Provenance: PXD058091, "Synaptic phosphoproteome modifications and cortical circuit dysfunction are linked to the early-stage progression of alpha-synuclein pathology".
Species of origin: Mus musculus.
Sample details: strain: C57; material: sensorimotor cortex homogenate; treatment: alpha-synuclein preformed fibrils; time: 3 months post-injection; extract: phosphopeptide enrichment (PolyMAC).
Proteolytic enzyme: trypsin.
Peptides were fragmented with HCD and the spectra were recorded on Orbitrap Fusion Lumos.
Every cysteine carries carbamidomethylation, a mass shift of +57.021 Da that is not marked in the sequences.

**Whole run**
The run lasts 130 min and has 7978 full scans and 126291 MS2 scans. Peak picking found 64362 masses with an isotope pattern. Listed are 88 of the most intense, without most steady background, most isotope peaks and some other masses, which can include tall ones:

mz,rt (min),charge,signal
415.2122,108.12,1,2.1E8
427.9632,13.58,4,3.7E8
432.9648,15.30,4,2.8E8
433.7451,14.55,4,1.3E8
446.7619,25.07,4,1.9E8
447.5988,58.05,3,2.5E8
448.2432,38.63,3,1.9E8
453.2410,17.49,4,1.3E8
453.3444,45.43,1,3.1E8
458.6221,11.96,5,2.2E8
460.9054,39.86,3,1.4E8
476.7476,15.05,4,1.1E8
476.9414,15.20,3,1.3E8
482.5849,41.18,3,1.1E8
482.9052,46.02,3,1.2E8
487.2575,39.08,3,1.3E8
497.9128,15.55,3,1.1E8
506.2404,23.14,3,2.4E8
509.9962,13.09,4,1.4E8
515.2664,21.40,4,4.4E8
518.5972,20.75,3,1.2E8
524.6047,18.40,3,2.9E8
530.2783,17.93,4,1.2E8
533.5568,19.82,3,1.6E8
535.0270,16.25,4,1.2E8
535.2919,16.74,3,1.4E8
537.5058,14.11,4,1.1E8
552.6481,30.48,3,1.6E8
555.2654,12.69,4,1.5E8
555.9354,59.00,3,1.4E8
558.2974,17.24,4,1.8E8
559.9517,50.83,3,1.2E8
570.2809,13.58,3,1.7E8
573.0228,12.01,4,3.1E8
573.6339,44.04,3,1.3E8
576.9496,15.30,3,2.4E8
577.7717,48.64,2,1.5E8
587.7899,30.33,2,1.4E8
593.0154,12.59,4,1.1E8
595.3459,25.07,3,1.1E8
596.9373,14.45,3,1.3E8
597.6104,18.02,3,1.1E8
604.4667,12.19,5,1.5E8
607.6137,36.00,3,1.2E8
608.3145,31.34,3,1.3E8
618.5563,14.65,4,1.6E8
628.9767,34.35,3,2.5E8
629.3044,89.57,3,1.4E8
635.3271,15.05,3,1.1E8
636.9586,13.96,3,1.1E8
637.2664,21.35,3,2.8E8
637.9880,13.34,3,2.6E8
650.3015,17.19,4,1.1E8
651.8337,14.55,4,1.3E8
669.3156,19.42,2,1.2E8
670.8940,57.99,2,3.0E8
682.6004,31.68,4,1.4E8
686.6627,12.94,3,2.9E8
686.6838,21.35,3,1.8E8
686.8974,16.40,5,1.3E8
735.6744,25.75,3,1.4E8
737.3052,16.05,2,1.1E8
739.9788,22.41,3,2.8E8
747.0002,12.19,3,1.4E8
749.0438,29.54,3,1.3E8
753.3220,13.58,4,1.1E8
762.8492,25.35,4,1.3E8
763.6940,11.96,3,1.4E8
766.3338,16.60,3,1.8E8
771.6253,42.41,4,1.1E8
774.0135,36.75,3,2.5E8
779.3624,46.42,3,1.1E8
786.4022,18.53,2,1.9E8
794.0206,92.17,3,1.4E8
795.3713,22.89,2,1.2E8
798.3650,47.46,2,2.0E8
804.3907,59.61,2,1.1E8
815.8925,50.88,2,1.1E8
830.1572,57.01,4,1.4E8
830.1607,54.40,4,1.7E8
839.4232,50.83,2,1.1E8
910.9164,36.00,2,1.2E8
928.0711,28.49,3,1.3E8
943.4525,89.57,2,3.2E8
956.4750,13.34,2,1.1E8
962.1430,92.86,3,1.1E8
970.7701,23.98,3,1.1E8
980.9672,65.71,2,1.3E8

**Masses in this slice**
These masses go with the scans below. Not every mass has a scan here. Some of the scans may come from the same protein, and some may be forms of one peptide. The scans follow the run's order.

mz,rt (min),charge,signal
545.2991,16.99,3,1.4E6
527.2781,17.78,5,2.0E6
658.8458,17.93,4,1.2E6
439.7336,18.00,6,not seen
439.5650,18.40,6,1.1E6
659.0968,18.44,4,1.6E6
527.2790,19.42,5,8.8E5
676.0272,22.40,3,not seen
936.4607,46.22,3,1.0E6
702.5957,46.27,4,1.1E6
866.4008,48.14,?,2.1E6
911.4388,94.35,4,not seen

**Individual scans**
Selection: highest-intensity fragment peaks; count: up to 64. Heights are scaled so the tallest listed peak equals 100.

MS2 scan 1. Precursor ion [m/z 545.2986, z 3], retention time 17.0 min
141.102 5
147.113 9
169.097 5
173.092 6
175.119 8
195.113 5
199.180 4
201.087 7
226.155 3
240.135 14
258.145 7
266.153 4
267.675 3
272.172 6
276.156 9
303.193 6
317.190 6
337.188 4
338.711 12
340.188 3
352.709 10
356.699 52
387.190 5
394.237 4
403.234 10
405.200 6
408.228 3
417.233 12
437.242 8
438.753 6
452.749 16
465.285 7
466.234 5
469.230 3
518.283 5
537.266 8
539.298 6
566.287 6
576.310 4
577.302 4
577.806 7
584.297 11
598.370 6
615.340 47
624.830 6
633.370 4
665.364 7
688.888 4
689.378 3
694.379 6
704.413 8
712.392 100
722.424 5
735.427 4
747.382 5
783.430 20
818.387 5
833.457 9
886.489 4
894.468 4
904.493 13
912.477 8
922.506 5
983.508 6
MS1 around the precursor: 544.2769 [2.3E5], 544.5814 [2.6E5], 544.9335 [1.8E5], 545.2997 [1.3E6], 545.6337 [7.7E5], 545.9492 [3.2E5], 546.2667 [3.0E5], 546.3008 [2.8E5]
Match: EKKPPAAEAPPLEEK
Conf.: very high, 99%
Annotated peaks: 147.11 is y1 | 276.16 is y2 | 405.20 is y3 | 518.28 is y4 | 615.34 is y5 | 712.39 is y6 | 356.70 is y6++ | 783.43 is y7 | 912.48 is y8 | 983.51 is y9 | 576.31 is y11++ | 624.83 is y12++ | 688.89 is y13++ | 258.15 is b2 | 722.42 is b7 | 922.51 is b9 | 387.19 is y3-H2O | 694.38 is y6-H2O | 894.47 is y8-H2O | 240.14 is b2-H2O | 465.29 is b4-H2O | 633.37 is b6-H2O | 317.19 is b6-H2O++ | 704.41 is b7-H2O | 352.71 is b7-H2O++ | 833.46 is b8-H2O | 417.23 is b8-H2O++ | 904.49 is b9-H2O | 452.75 is b9-H2O++ | 539.30 is precursor-H2O+++ | 141.10 is internal PA-CO | 169.10 is internal PA | 173.09 is internal AE-CO | 195.11 is internal PP | 201.09 is internal AE | 226.16 is internal KP | 266.15 is internal PPA | 337.19 is internal PPAA | 340.19 is internal PLE | 437.24 is internal PPLE | 466.23 is internal PPAAE | 469.23 is internal PLEE | 537.27 is internal PPAAEA | 566.29 is internal PPLEE

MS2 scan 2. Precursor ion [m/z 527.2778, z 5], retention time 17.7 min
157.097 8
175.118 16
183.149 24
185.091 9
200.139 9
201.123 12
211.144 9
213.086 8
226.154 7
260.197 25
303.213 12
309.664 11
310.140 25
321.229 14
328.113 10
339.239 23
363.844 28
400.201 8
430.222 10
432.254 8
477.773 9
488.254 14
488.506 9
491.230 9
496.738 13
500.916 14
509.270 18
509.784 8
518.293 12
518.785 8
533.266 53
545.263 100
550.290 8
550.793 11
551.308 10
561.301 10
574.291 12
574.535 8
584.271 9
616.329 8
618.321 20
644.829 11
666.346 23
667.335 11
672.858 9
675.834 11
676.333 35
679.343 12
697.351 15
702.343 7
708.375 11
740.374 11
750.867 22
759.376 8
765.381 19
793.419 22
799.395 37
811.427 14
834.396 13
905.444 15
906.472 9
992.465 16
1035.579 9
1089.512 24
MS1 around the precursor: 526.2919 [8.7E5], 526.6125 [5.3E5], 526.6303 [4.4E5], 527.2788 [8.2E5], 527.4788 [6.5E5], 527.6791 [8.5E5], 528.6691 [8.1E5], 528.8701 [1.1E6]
Match: KPIPDDQKLPPDAKPSASEGEEKR
Conf.: very high, 99%
Annotated peaks: 175.12 is y1 | 303.21 is y2 | 432.25 is y3 | 561.30 is y4 | 618.32 is y5 | 309.66 is y5++ | 834.40 is y7 | 992.47 is y9 | 496.74 is y9++ | 1089.51 is y10 | 545.26 is y10++ | 363.84 is y10+++ | 644.83 is y12++ | 430.22 is y12+++ | 702.34 is y13++ | 750.87 is y14++ | 500.92 is y14+++ | 799.40 is y15++ | 533.27 is y15+++ | 765.38 is y21+++ | 226.15 is b2 | 339.24 is b3 | 666.35 is b6 | 1035.58 is b9 | 518.29 is b9++ | 672.86 is b12++ | 708.38 is b13++ | 321.23 is b3-H2O | 509.78 is b9-NH3++ | 157.10 is internal PS-CO | 183.15 is internal PI-CO | 185.09 is internal PS | 200.14 is internal AK | 211.14 is internal PI | 213.09 is internal PD | 310.14 is internal PPD | 328.11 is internal PDD | 509.27 is internal PPDAK | 584.27 is internal PDDQK | 697.35 is internal PDDQKL

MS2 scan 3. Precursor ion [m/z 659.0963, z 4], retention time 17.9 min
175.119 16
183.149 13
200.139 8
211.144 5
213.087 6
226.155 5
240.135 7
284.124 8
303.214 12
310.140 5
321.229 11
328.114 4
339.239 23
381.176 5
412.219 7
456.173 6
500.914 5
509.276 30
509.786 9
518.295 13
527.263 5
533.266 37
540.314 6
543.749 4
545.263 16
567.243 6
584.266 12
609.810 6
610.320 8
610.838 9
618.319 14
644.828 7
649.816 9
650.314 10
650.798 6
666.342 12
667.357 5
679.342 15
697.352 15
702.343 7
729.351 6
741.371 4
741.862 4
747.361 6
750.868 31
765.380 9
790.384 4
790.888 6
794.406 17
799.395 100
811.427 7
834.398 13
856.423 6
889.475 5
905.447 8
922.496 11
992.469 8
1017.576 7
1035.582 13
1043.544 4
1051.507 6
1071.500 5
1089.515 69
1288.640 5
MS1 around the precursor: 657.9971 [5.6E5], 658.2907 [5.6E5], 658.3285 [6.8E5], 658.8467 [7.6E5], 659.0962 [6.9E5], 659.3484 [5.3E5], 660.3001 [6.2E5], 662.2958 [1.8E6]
Match: KPIPDDQKLPPDAKPSASEGEEKR as its M+1 isotope
Conf.: very high, 99%
Annotated peaks: 175.12 is y1 | 303.21 is y2 | 618.32 is y5 | 747.36 is y6 | 834.40 is y7 | 992.47 is y9 | 1089.52 is y10 | 545.26 is y10++ | 1288.64 is y12 | 644.83 is y12++ | 702.34 is y13++ | 750.87 is y14++ | 500.91 is y14+++ | 799.40 is y15++ | 533.27 is y15+++ | 765.38 is y21+++ | 226.16 is b2 | 339.24 is b3 | 666.34 is b6 | 794.41 is b7 | 922.50 is b8 | 1035.58 is b9 | 518.30 is b9++ | 729.35 is y6-H2O | 1071.50 is y10-H2O | 741.86 is y14-H2O++ | 790.38 is y15-H2O++ | 790.89 is y15-NH3++ | 321.23 is b3-H2O | 1017.58 is b9-H2O | 509.79 is b9-NH3++ | 183.15 is internal PI-CO | 200.14 is internal AK | 211.14 is internal PI | 213.09 is internal PD | 284.12 is internal PDA | 310.14 is internal PPD | 328.11 is internal PDD | 381.18 is internal PPDA | 412.22 is internal PDAK | 456.17 is internal PDDQ | 509.28 is internal PPDAK | 584.27 is internal PDDQK | 697.35 is internal PDDQKL

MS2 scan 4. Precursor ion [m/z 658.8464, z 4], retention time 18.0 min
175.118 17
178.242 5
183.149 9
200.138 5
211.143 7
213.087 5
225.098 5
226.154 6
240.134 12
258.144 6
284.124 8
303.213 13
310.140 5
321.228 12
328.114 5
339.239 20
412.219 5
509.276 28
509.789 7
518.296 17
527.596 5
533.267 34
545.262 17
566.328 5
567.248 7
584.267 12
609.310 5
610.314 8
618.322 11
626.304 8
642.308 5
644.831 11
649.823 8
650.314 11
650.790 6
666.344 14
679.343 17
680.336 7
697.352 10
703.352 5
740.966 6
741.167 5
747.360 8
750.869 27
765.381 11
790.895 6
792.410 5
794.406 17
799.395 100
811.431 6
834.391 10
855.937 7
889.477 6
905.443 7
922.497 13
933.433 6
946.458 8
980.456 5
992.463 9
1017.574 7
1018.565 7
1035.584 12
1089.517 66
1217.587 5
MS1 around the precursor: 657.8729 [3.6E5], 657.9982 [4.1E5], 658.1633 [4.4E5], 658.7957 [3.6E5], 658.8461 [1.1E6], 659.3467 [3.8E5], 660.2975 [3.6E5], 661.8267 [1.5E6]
Same neutral mass as scan 2, at another charge and at about the same time. Shared peaks include that scan's y9, y10, y10++, y12++, y14++, y15++, y15+++ and y21+++.
Match: KPIPDDQKLPPDAKPSASEGEEKR
Conf.: very high, 99%
Annotated peaks: 175.12 is y1 | 303.21 is y2 | 618.32 is y5 | 747.36 is y6 | 834.39 is y7 | 992.46 is y9 | 1089.52 is y10 | 545.26 is y10++ | 609.31 is y11++ | 644.83 is y12++ | 750.87 is y14++ | 799.40 is y15++ | 533.27 is y15+++ | 855.94 is y16++ | 765.38 is y21+++ | 226.15 is b2 | 339.24 is b3 | 666.34 is b6 | 794.41 is b7 | 922.50 is b8 | 1035.58 is b9 | 518.30 is b9++ | 321.23 is b3-H2O | 1017.57 is b9-H2O | 1018.57 is b9-NH3 | 183.15 is internal PI-CO | 200.14 is internal AK | 211.14 is internal PI | 213.09 is internal PD | 240.13 is internal EK-H2O | 258.14 is internal EK | 284.12 is internal PDA | 310.14 is internal PPD | 328.11 is internal PDD | 412.22 is internal PDAK | 584.27 is internal PDDQK | 697.35 is internal PDDQKL

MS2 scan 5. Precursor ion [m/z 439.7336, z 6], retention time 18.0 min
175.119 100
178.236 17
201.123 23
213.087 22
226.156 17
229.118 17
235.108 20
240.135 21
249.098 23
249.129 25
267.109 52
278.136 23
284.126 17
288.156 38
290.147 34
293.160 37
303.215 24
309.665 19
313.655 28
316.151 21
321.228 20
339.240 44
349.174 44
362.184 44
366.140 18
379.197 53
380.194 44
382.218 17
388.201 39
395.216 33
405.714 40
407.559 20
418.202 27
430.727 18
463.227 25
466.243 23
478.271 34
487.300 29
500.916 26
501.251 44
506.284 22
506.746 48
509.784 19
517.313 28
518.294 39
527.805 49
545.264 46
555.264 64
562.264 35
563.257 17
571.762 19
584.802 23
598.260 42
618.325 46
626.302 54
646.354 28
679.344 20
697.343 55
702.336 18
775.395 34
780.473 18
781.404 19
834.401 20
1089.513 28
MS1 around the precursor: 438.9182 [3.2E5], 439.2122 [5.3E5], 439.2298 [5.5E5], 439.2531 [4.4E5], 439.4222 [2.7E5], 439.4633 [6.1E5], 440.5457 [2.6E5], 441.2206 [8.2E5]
Match: KPIPDDQKLPPDAKPSASEGEEKR as its M+1 isotope
Conf.: high, 90%
Annotated peaks: 175.12 is y1 | 303.22 is y2 | 618.33 is y5 | 309.67 is y5++ | 834.40 is y7 | 1089.51 is y10 | 545.26 is y10++ | 702.34 is y13++ | 500.92 is y14+++ | 226.16 is b2 | 339.24 is b3 | 518.29 is b9++ | 321.23 is b3-H2O | 509.78 is b9-NH3++ | 284.13 is internal PDA | 501.25 is y14+++ M+1

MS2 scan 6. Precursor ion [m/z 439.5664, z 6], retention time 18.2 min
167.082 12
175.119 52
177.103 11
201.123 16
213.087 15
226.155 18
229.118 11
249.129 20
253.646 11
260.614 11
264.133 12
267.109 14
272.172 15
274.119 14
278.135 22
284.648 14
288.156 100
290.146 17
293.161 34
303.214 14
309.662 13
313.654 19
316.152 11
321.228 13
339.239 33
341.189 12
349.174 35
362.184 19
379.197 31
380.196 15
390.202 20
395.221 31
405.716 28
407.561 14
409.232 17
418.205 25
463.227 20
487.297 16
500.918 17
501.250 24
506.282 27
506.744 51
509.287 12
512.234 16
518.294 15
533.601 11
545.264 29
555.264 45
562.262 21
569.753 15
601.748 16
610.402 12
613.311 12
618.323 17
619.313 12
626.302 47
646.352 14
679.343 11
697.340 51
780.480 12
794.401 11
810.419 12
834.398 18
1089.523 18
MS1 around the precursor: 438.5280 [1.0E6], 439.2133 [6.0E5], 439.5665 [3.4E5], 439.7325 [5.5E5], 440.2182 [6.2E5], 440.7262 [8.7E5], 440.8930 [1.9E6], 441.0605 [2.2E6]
Same neutral mass as scan 4, in a different charge state and at about the same time. Shared peaks include that scan's b7, b9++, y1, y2, y5, y7, y10 and y10++.
Match: KPIPDDQKLPPDAKPSASEGEEKR
Conf.: high, 90%
Annotated peaks: 175.12 is y1 | 303.21 is y2 | 618.32 is y5 | 309.66 is y5++ | 834.40 is y7 | 1089.52 is y10 | 545.26 is y10++ | 500.92 is y14+++ | 226.16 is b2 | 339.24 is b3 | 794.40 is b7 | 518.29 is b9++ | 321.23 is b3-H2O | 509.29 is b9-H2O++ | 501.25 is y14+++ M+1
Probable co-eluting peptide: KHEAFESDLAAHQDR/4 at m/z 439.21, with 290.15 is y2 | 418.21 is y3 | 555.26 is y4 | 613.31 is b5 | 626.30 is y5 | 697.34 is y6 | 810.42 is y7

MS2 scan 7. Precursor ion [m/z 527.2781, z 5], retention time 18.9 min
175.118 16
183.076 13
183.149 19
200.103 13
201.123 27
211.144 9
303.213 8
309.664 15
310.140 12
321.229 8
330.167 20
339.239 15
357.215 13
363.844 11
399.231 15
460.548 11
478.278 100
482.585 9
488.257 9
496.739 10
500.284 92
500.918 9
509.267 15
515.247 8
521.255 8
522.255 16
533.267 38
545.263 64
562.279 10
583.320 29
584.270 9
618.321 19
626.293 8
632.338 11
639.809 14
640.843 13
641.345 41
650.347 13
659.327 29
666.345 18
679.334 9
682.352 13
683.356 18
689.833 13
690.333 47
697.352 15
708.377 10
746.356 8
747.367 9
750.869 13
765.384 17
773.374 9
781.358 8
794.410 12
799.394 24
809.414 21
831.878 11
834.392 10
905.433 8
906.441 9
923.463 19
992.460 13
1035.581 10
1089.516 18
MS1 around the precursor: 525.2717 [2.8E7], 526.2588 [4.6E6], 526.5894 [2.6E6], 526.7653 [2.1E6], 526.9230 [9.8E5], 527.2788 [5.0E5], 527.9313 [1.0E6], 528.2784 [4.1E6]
Same neutral mass as scan 6, in a different charge state. Recurring here: that scan's y1, y2, y5, y5++, y7, y10, y10++ and y14+++.
Match: KPIPDDQKLPPDAKPSASEGEEKR
Conf.: very high, 99%
Annotated peaks: 175.12 is y1 | 303.21 is y2 | 618.32 is y5 | 309.66 is y5++ | 747.37 is y6 | 834.39 is y7 | 905.43 is y8 | 992.46 is y9 | 496.74 is y9++ | 1089.52 is y10 | 545.26 is y10++ | 363.84 is y10+++ | 750.87 is y14++ | 500.92 is y14+++ | 799.39 is y15++ | 533.27 is y15+++ | 765.38 is y21+++ | 339.24 is b3 | 666.35 is b6 | 794.41 is b7 | 1035.58 is b9 | 708.38 is b13++ | 321.23 is b3-H2O | 310.14 is internal PPD | 584.27 is internal PDDQK | 697.35 is internal PDDQKL | 906.44 is y8 M+1
Probable co-eluting peptide: TDRPLPENPYHSR/3 at m/z 527.93, with 583.32 is b5 | 659.33 is y5 | 773.37 is y6 | 809.41 is b7 | 923.46 is b8

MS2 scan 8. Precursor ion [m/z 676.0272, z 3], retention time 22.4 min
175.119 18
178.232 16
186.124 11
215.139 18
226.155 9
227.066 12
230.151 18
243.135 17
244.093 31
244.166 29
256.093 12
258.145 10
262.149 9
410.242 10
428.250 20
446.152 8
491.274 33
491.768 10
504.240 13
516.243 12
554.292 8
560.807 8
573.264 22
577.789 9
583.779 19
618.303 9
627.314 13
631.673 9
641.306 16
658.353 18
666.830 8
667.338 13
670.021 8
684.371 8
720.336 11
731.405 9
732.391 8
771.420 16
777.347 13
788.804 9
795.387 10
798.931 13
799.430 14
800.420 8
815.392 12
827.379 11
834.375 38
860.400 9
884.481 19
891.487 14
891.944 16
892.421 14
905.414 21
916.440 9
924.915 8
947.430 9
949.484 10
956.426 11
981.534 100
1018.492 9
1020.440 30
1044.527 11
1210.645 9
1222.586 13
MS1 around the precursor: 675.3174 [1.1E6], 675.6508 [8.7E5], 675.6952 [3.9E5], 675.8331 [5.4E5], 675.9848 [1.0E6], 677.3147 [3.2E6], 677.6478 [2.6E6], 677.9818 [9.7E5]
Match: DQGKSEGITKPSLQQPSPK as its M+1 isotope
Conf.: very high, 99%
Annotated peaks: 244.17 is y2 | 428.25 is y4 | 684.37 is y6 | 884.48 is y8 | 981.53 is y9 | 491.27 is y9++ | 798.93 is y15++ | 891.49 is y17++ | 244.09 is b2 | 516.24 is b5 | 815.39 is b8 | 916.44 is b9 | 1044.53 is b10 | 226.16 is y2-H2O | 410.24 is y4-H2O | 667.34 is y6-NH3 | 227.07 is b2-NH3 | 670.02 is precursor-NH3+++ | 554.29 is internal PSLQQ | 799.43 is y15++ M+1

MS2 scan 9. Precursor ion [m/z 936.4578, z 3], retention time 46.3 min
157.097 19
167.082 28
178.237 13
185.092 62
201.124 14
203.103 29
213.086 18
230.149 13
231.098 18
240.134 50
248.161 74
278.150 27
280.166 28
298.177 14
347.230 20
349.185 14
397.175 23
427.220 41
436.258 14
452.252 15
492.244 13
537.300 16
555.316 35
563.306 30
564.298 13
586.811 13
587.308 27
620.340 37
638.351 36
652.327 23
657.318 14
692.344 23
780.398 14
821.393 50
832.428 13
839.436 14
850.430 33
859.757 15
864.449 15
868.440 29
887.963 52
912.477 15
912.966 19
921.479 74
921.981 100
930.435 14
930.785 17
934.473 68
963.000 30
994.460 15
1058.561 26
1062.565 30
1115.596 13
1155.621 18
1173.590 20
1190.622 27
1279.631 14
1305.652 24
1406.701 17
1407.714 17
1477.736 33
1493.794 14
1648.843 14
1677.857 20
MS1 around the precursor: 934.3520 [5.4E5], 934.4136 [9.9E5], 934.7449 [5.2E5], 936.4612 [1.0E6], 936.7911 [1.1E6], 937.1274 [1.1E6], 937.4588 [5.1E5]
Match: ETPSIEKT[Phospho]PPAVATDQKLEESEVTK
Conf.: high, 95%
Annotated peaks: 248.16 is y2 | 347.23 is y3 | 563.31 is y5 | 692.34 is y6 | 821.39 is y7 | 934.47 is y8 | 1062.57 is y9 | 1190.62 is y10 | 1305.65 is y11 | 1406.70 is y12 | 1477.74 is y13 | 921.48 is y17++ | 859.76 is y23+++ | 231.10 is b2 | 657.32 is b6 | 230.15 is y2-H2O | 1173.59 is y10-NH3 | 586.81 is y10-H2O++ | 587.31 is y10-NH3++ | 780.40 is y14-NH3++ | 864.45 is y16-NH3++ | 912.48 is y17-H2O++ | 912.97 is y17-NH3++ | 963.00 is y18-H3PO4++ | 213.09 is b2-H2O | 397.18 is b4-H2O | 868.44 is b8-H3PO4 | 203.10 is a2 | 930.79 is precursor-NH3+++ | 157.10 is internal PS-CO | 167.08 is internal PS-H2O | 185.09 is internal PS | 201.12 is internal SI | 280.17 is internal PSI-H2O | 298.18 is internal PSI | 427.22 is internal PSIE | 436.26 is internal PPAVA | 537.30 is internal PPAVAT | 555.32 is internal PSIEK | 921.98 is y17++ M+1 | 1407.71 is y12 M+1

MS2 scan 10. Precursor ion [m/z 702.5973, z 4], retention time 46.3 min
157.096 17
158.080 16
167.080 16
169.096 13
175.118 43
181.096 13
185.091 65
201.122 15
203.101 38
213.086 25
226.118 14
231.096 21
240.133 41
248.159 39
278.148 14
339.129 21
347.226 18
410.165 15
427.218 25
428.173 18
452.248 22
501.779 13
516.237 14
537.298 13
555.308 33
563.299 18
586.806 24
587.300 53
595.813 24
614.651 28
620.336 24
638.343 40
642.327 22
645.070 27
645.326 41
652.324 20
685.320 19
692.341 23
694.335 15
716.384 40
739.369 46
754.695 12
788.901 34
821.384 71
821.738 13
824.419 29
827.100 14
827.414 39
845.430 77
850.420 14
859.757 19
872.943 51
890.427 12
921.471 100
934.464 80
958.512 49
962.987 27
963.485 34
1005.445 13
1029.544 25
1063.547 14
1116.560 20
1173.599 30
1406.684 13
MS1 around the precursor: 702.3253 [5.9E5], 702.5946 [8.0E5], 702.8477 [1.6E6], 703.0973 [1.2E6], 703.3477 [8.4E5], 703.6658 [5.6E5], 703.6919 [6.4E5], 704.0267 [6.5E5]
Same neutral mass as scan 9, in a different charge state and at about the same time. Recurring here: that scan's y3, y5, y6, y7, y8, y12, y17++ and y23+++.
Match: ETPSIEKT[Phospho]PPAVATDQKLEESEVTK
Conf.: moderate, 80%
Also possible: ETPS[Phospho]IEKTPPAVATDQKLEESEVTK [very low, 10%]
Localization is not certain.
Annotated peaks (first sequence): 248.16 is y2 | 347.23 is y3 | 563.30 is y5 | 692.34 is y6 | 821.38 is y7 | 934.46 is y8 | 595.81 is y10++ | 1406.68 is y12 | 739.37 is y13++ | 788.90 is y14++ | 824.42 is y15++ | 872.94 is y16++ | 921.47 is y17++ | 614.65 is y17+++ | 859.76 is y23+++ | 645.07 is y23++++ | 231.10 is b2 | 1173.60 is y10-NH3 | 586.81 is y10-H2O++ | 587.30 is y10-NH3++ | 962.99 is y18-H3PO4++ | 213.09 is b2-H2O | 203.10 is a2 | 157.10 is internal PS-CO | 167.08 is internal PS-H2O | 169.10 is internal PA | 185.09 is internal PS | 201.12 is internal SI | 427.22 is internal PSIE | 537.30 is internal PPAVAT | 555.31 is internal PSIEK | 645.33 is y23++++ M+1 | 963.49 is y18-H3PO4++ M+1

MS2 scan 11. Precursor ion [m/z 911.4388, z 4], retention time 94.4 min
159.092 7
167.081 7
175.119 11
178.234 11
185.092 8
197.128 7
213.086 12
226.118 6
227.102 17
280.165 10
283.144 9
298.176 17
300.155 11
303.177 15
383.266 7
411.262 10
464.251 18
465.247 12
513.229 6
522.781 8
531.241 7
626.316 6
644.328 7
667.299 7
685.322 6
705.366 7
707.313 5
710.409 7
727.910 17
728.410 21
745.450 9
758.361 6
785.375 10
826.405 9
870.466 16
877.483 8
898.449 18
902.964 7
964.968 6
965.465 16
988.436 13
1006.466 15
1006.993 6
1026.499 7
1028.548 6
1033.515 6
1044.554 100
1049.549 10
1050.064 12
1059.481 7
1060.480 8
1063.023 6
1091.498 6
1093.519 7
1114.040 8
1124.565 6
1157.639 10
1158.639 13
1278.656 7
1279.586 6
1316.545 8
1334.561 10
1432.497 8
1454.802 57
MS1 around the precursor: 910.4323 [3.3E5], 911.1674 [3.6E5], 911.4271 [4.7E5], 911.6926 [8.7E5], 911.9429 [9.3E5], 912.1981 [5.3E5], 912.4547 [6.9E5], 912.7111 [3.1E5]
Match: S[Phospho]PQGLSDTGYSSDGISGSLGEIPSLIPSDEKDLLK
Conf.: moderate, 75%
Annotated peaks: 745.45 is y6 | 1044.55 is y9 | 522.78 is y9++ | 1157.64 is y10 | 1454.80 is y13 | 727.91 is y13++ | 877.48 is y16++ | 1049.55 is y20++ | 728.41 is y6-NH3 | 167.08 is b2-H3PO4 | 465.25 is b5-H3PO4 | 667.30 is b7-H3PO4 | 988.44 is b10-H3PO4 | 1334.56 is b14-H3PO4 | 280.17 is internal IPS-H2O | 298.18 is internal IPS | 300.16 is internal LGE | 411.26 is internal IPSL | 1158.64 is y10 M+1

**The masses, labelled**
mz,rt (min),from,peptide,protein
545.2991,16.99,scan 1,EKKPPAAEAPPLEEK,Pclo
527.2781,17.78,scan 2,KPIPDDQKLPPDAKPSASEGEEKR,Pclo
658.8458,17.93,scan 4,KPIPDDQKLPPDAKPSASEGEEKR,Pclo
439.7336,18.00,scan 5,KPIPDDQKLPPDAKPSASEGEEKR as its M+1 isotope,Pclo
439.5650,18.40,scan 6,KPIPDDQKLPPDAKPSASEGEEKR,Pclo
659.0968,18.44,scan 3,KPIPDDQKLPPDAKPSASEGEEKR as its M+1 isotope,Pclo
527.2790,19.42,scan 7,KPIPDDQKLPPDAKPSASEGEEKR,Pclo
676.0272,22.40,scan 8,DQGKSEGITKPSLQQPSPK as its M+1 isotope,Pclo
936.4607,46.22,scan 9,ETPSIEKT[Phospho]PPAVATDQKLEESEVTK,Pclo
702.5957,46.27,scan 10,ETPSIEKT[Phospho]PPAVATDQKLEESEVTK (site uncertain),Pclo
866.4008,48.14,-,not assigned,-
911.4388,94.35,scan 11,S[Phospho]PQGLSDTGYSSDGISGSLGEIPSLIPSDEKDLLK (uncertain),"Pclo, if the peptide is right"

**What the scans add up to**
- Scans 1, 2, 3, 4, 5, 6, 7, 8, 9 and 10: 4 peptides of Protein piccolo (Pclo, Q9QYX7). These scans cover residues 196-214, 1113-1137 and 1161-1199 of its 5068 residues. Scan 11 may belong here too.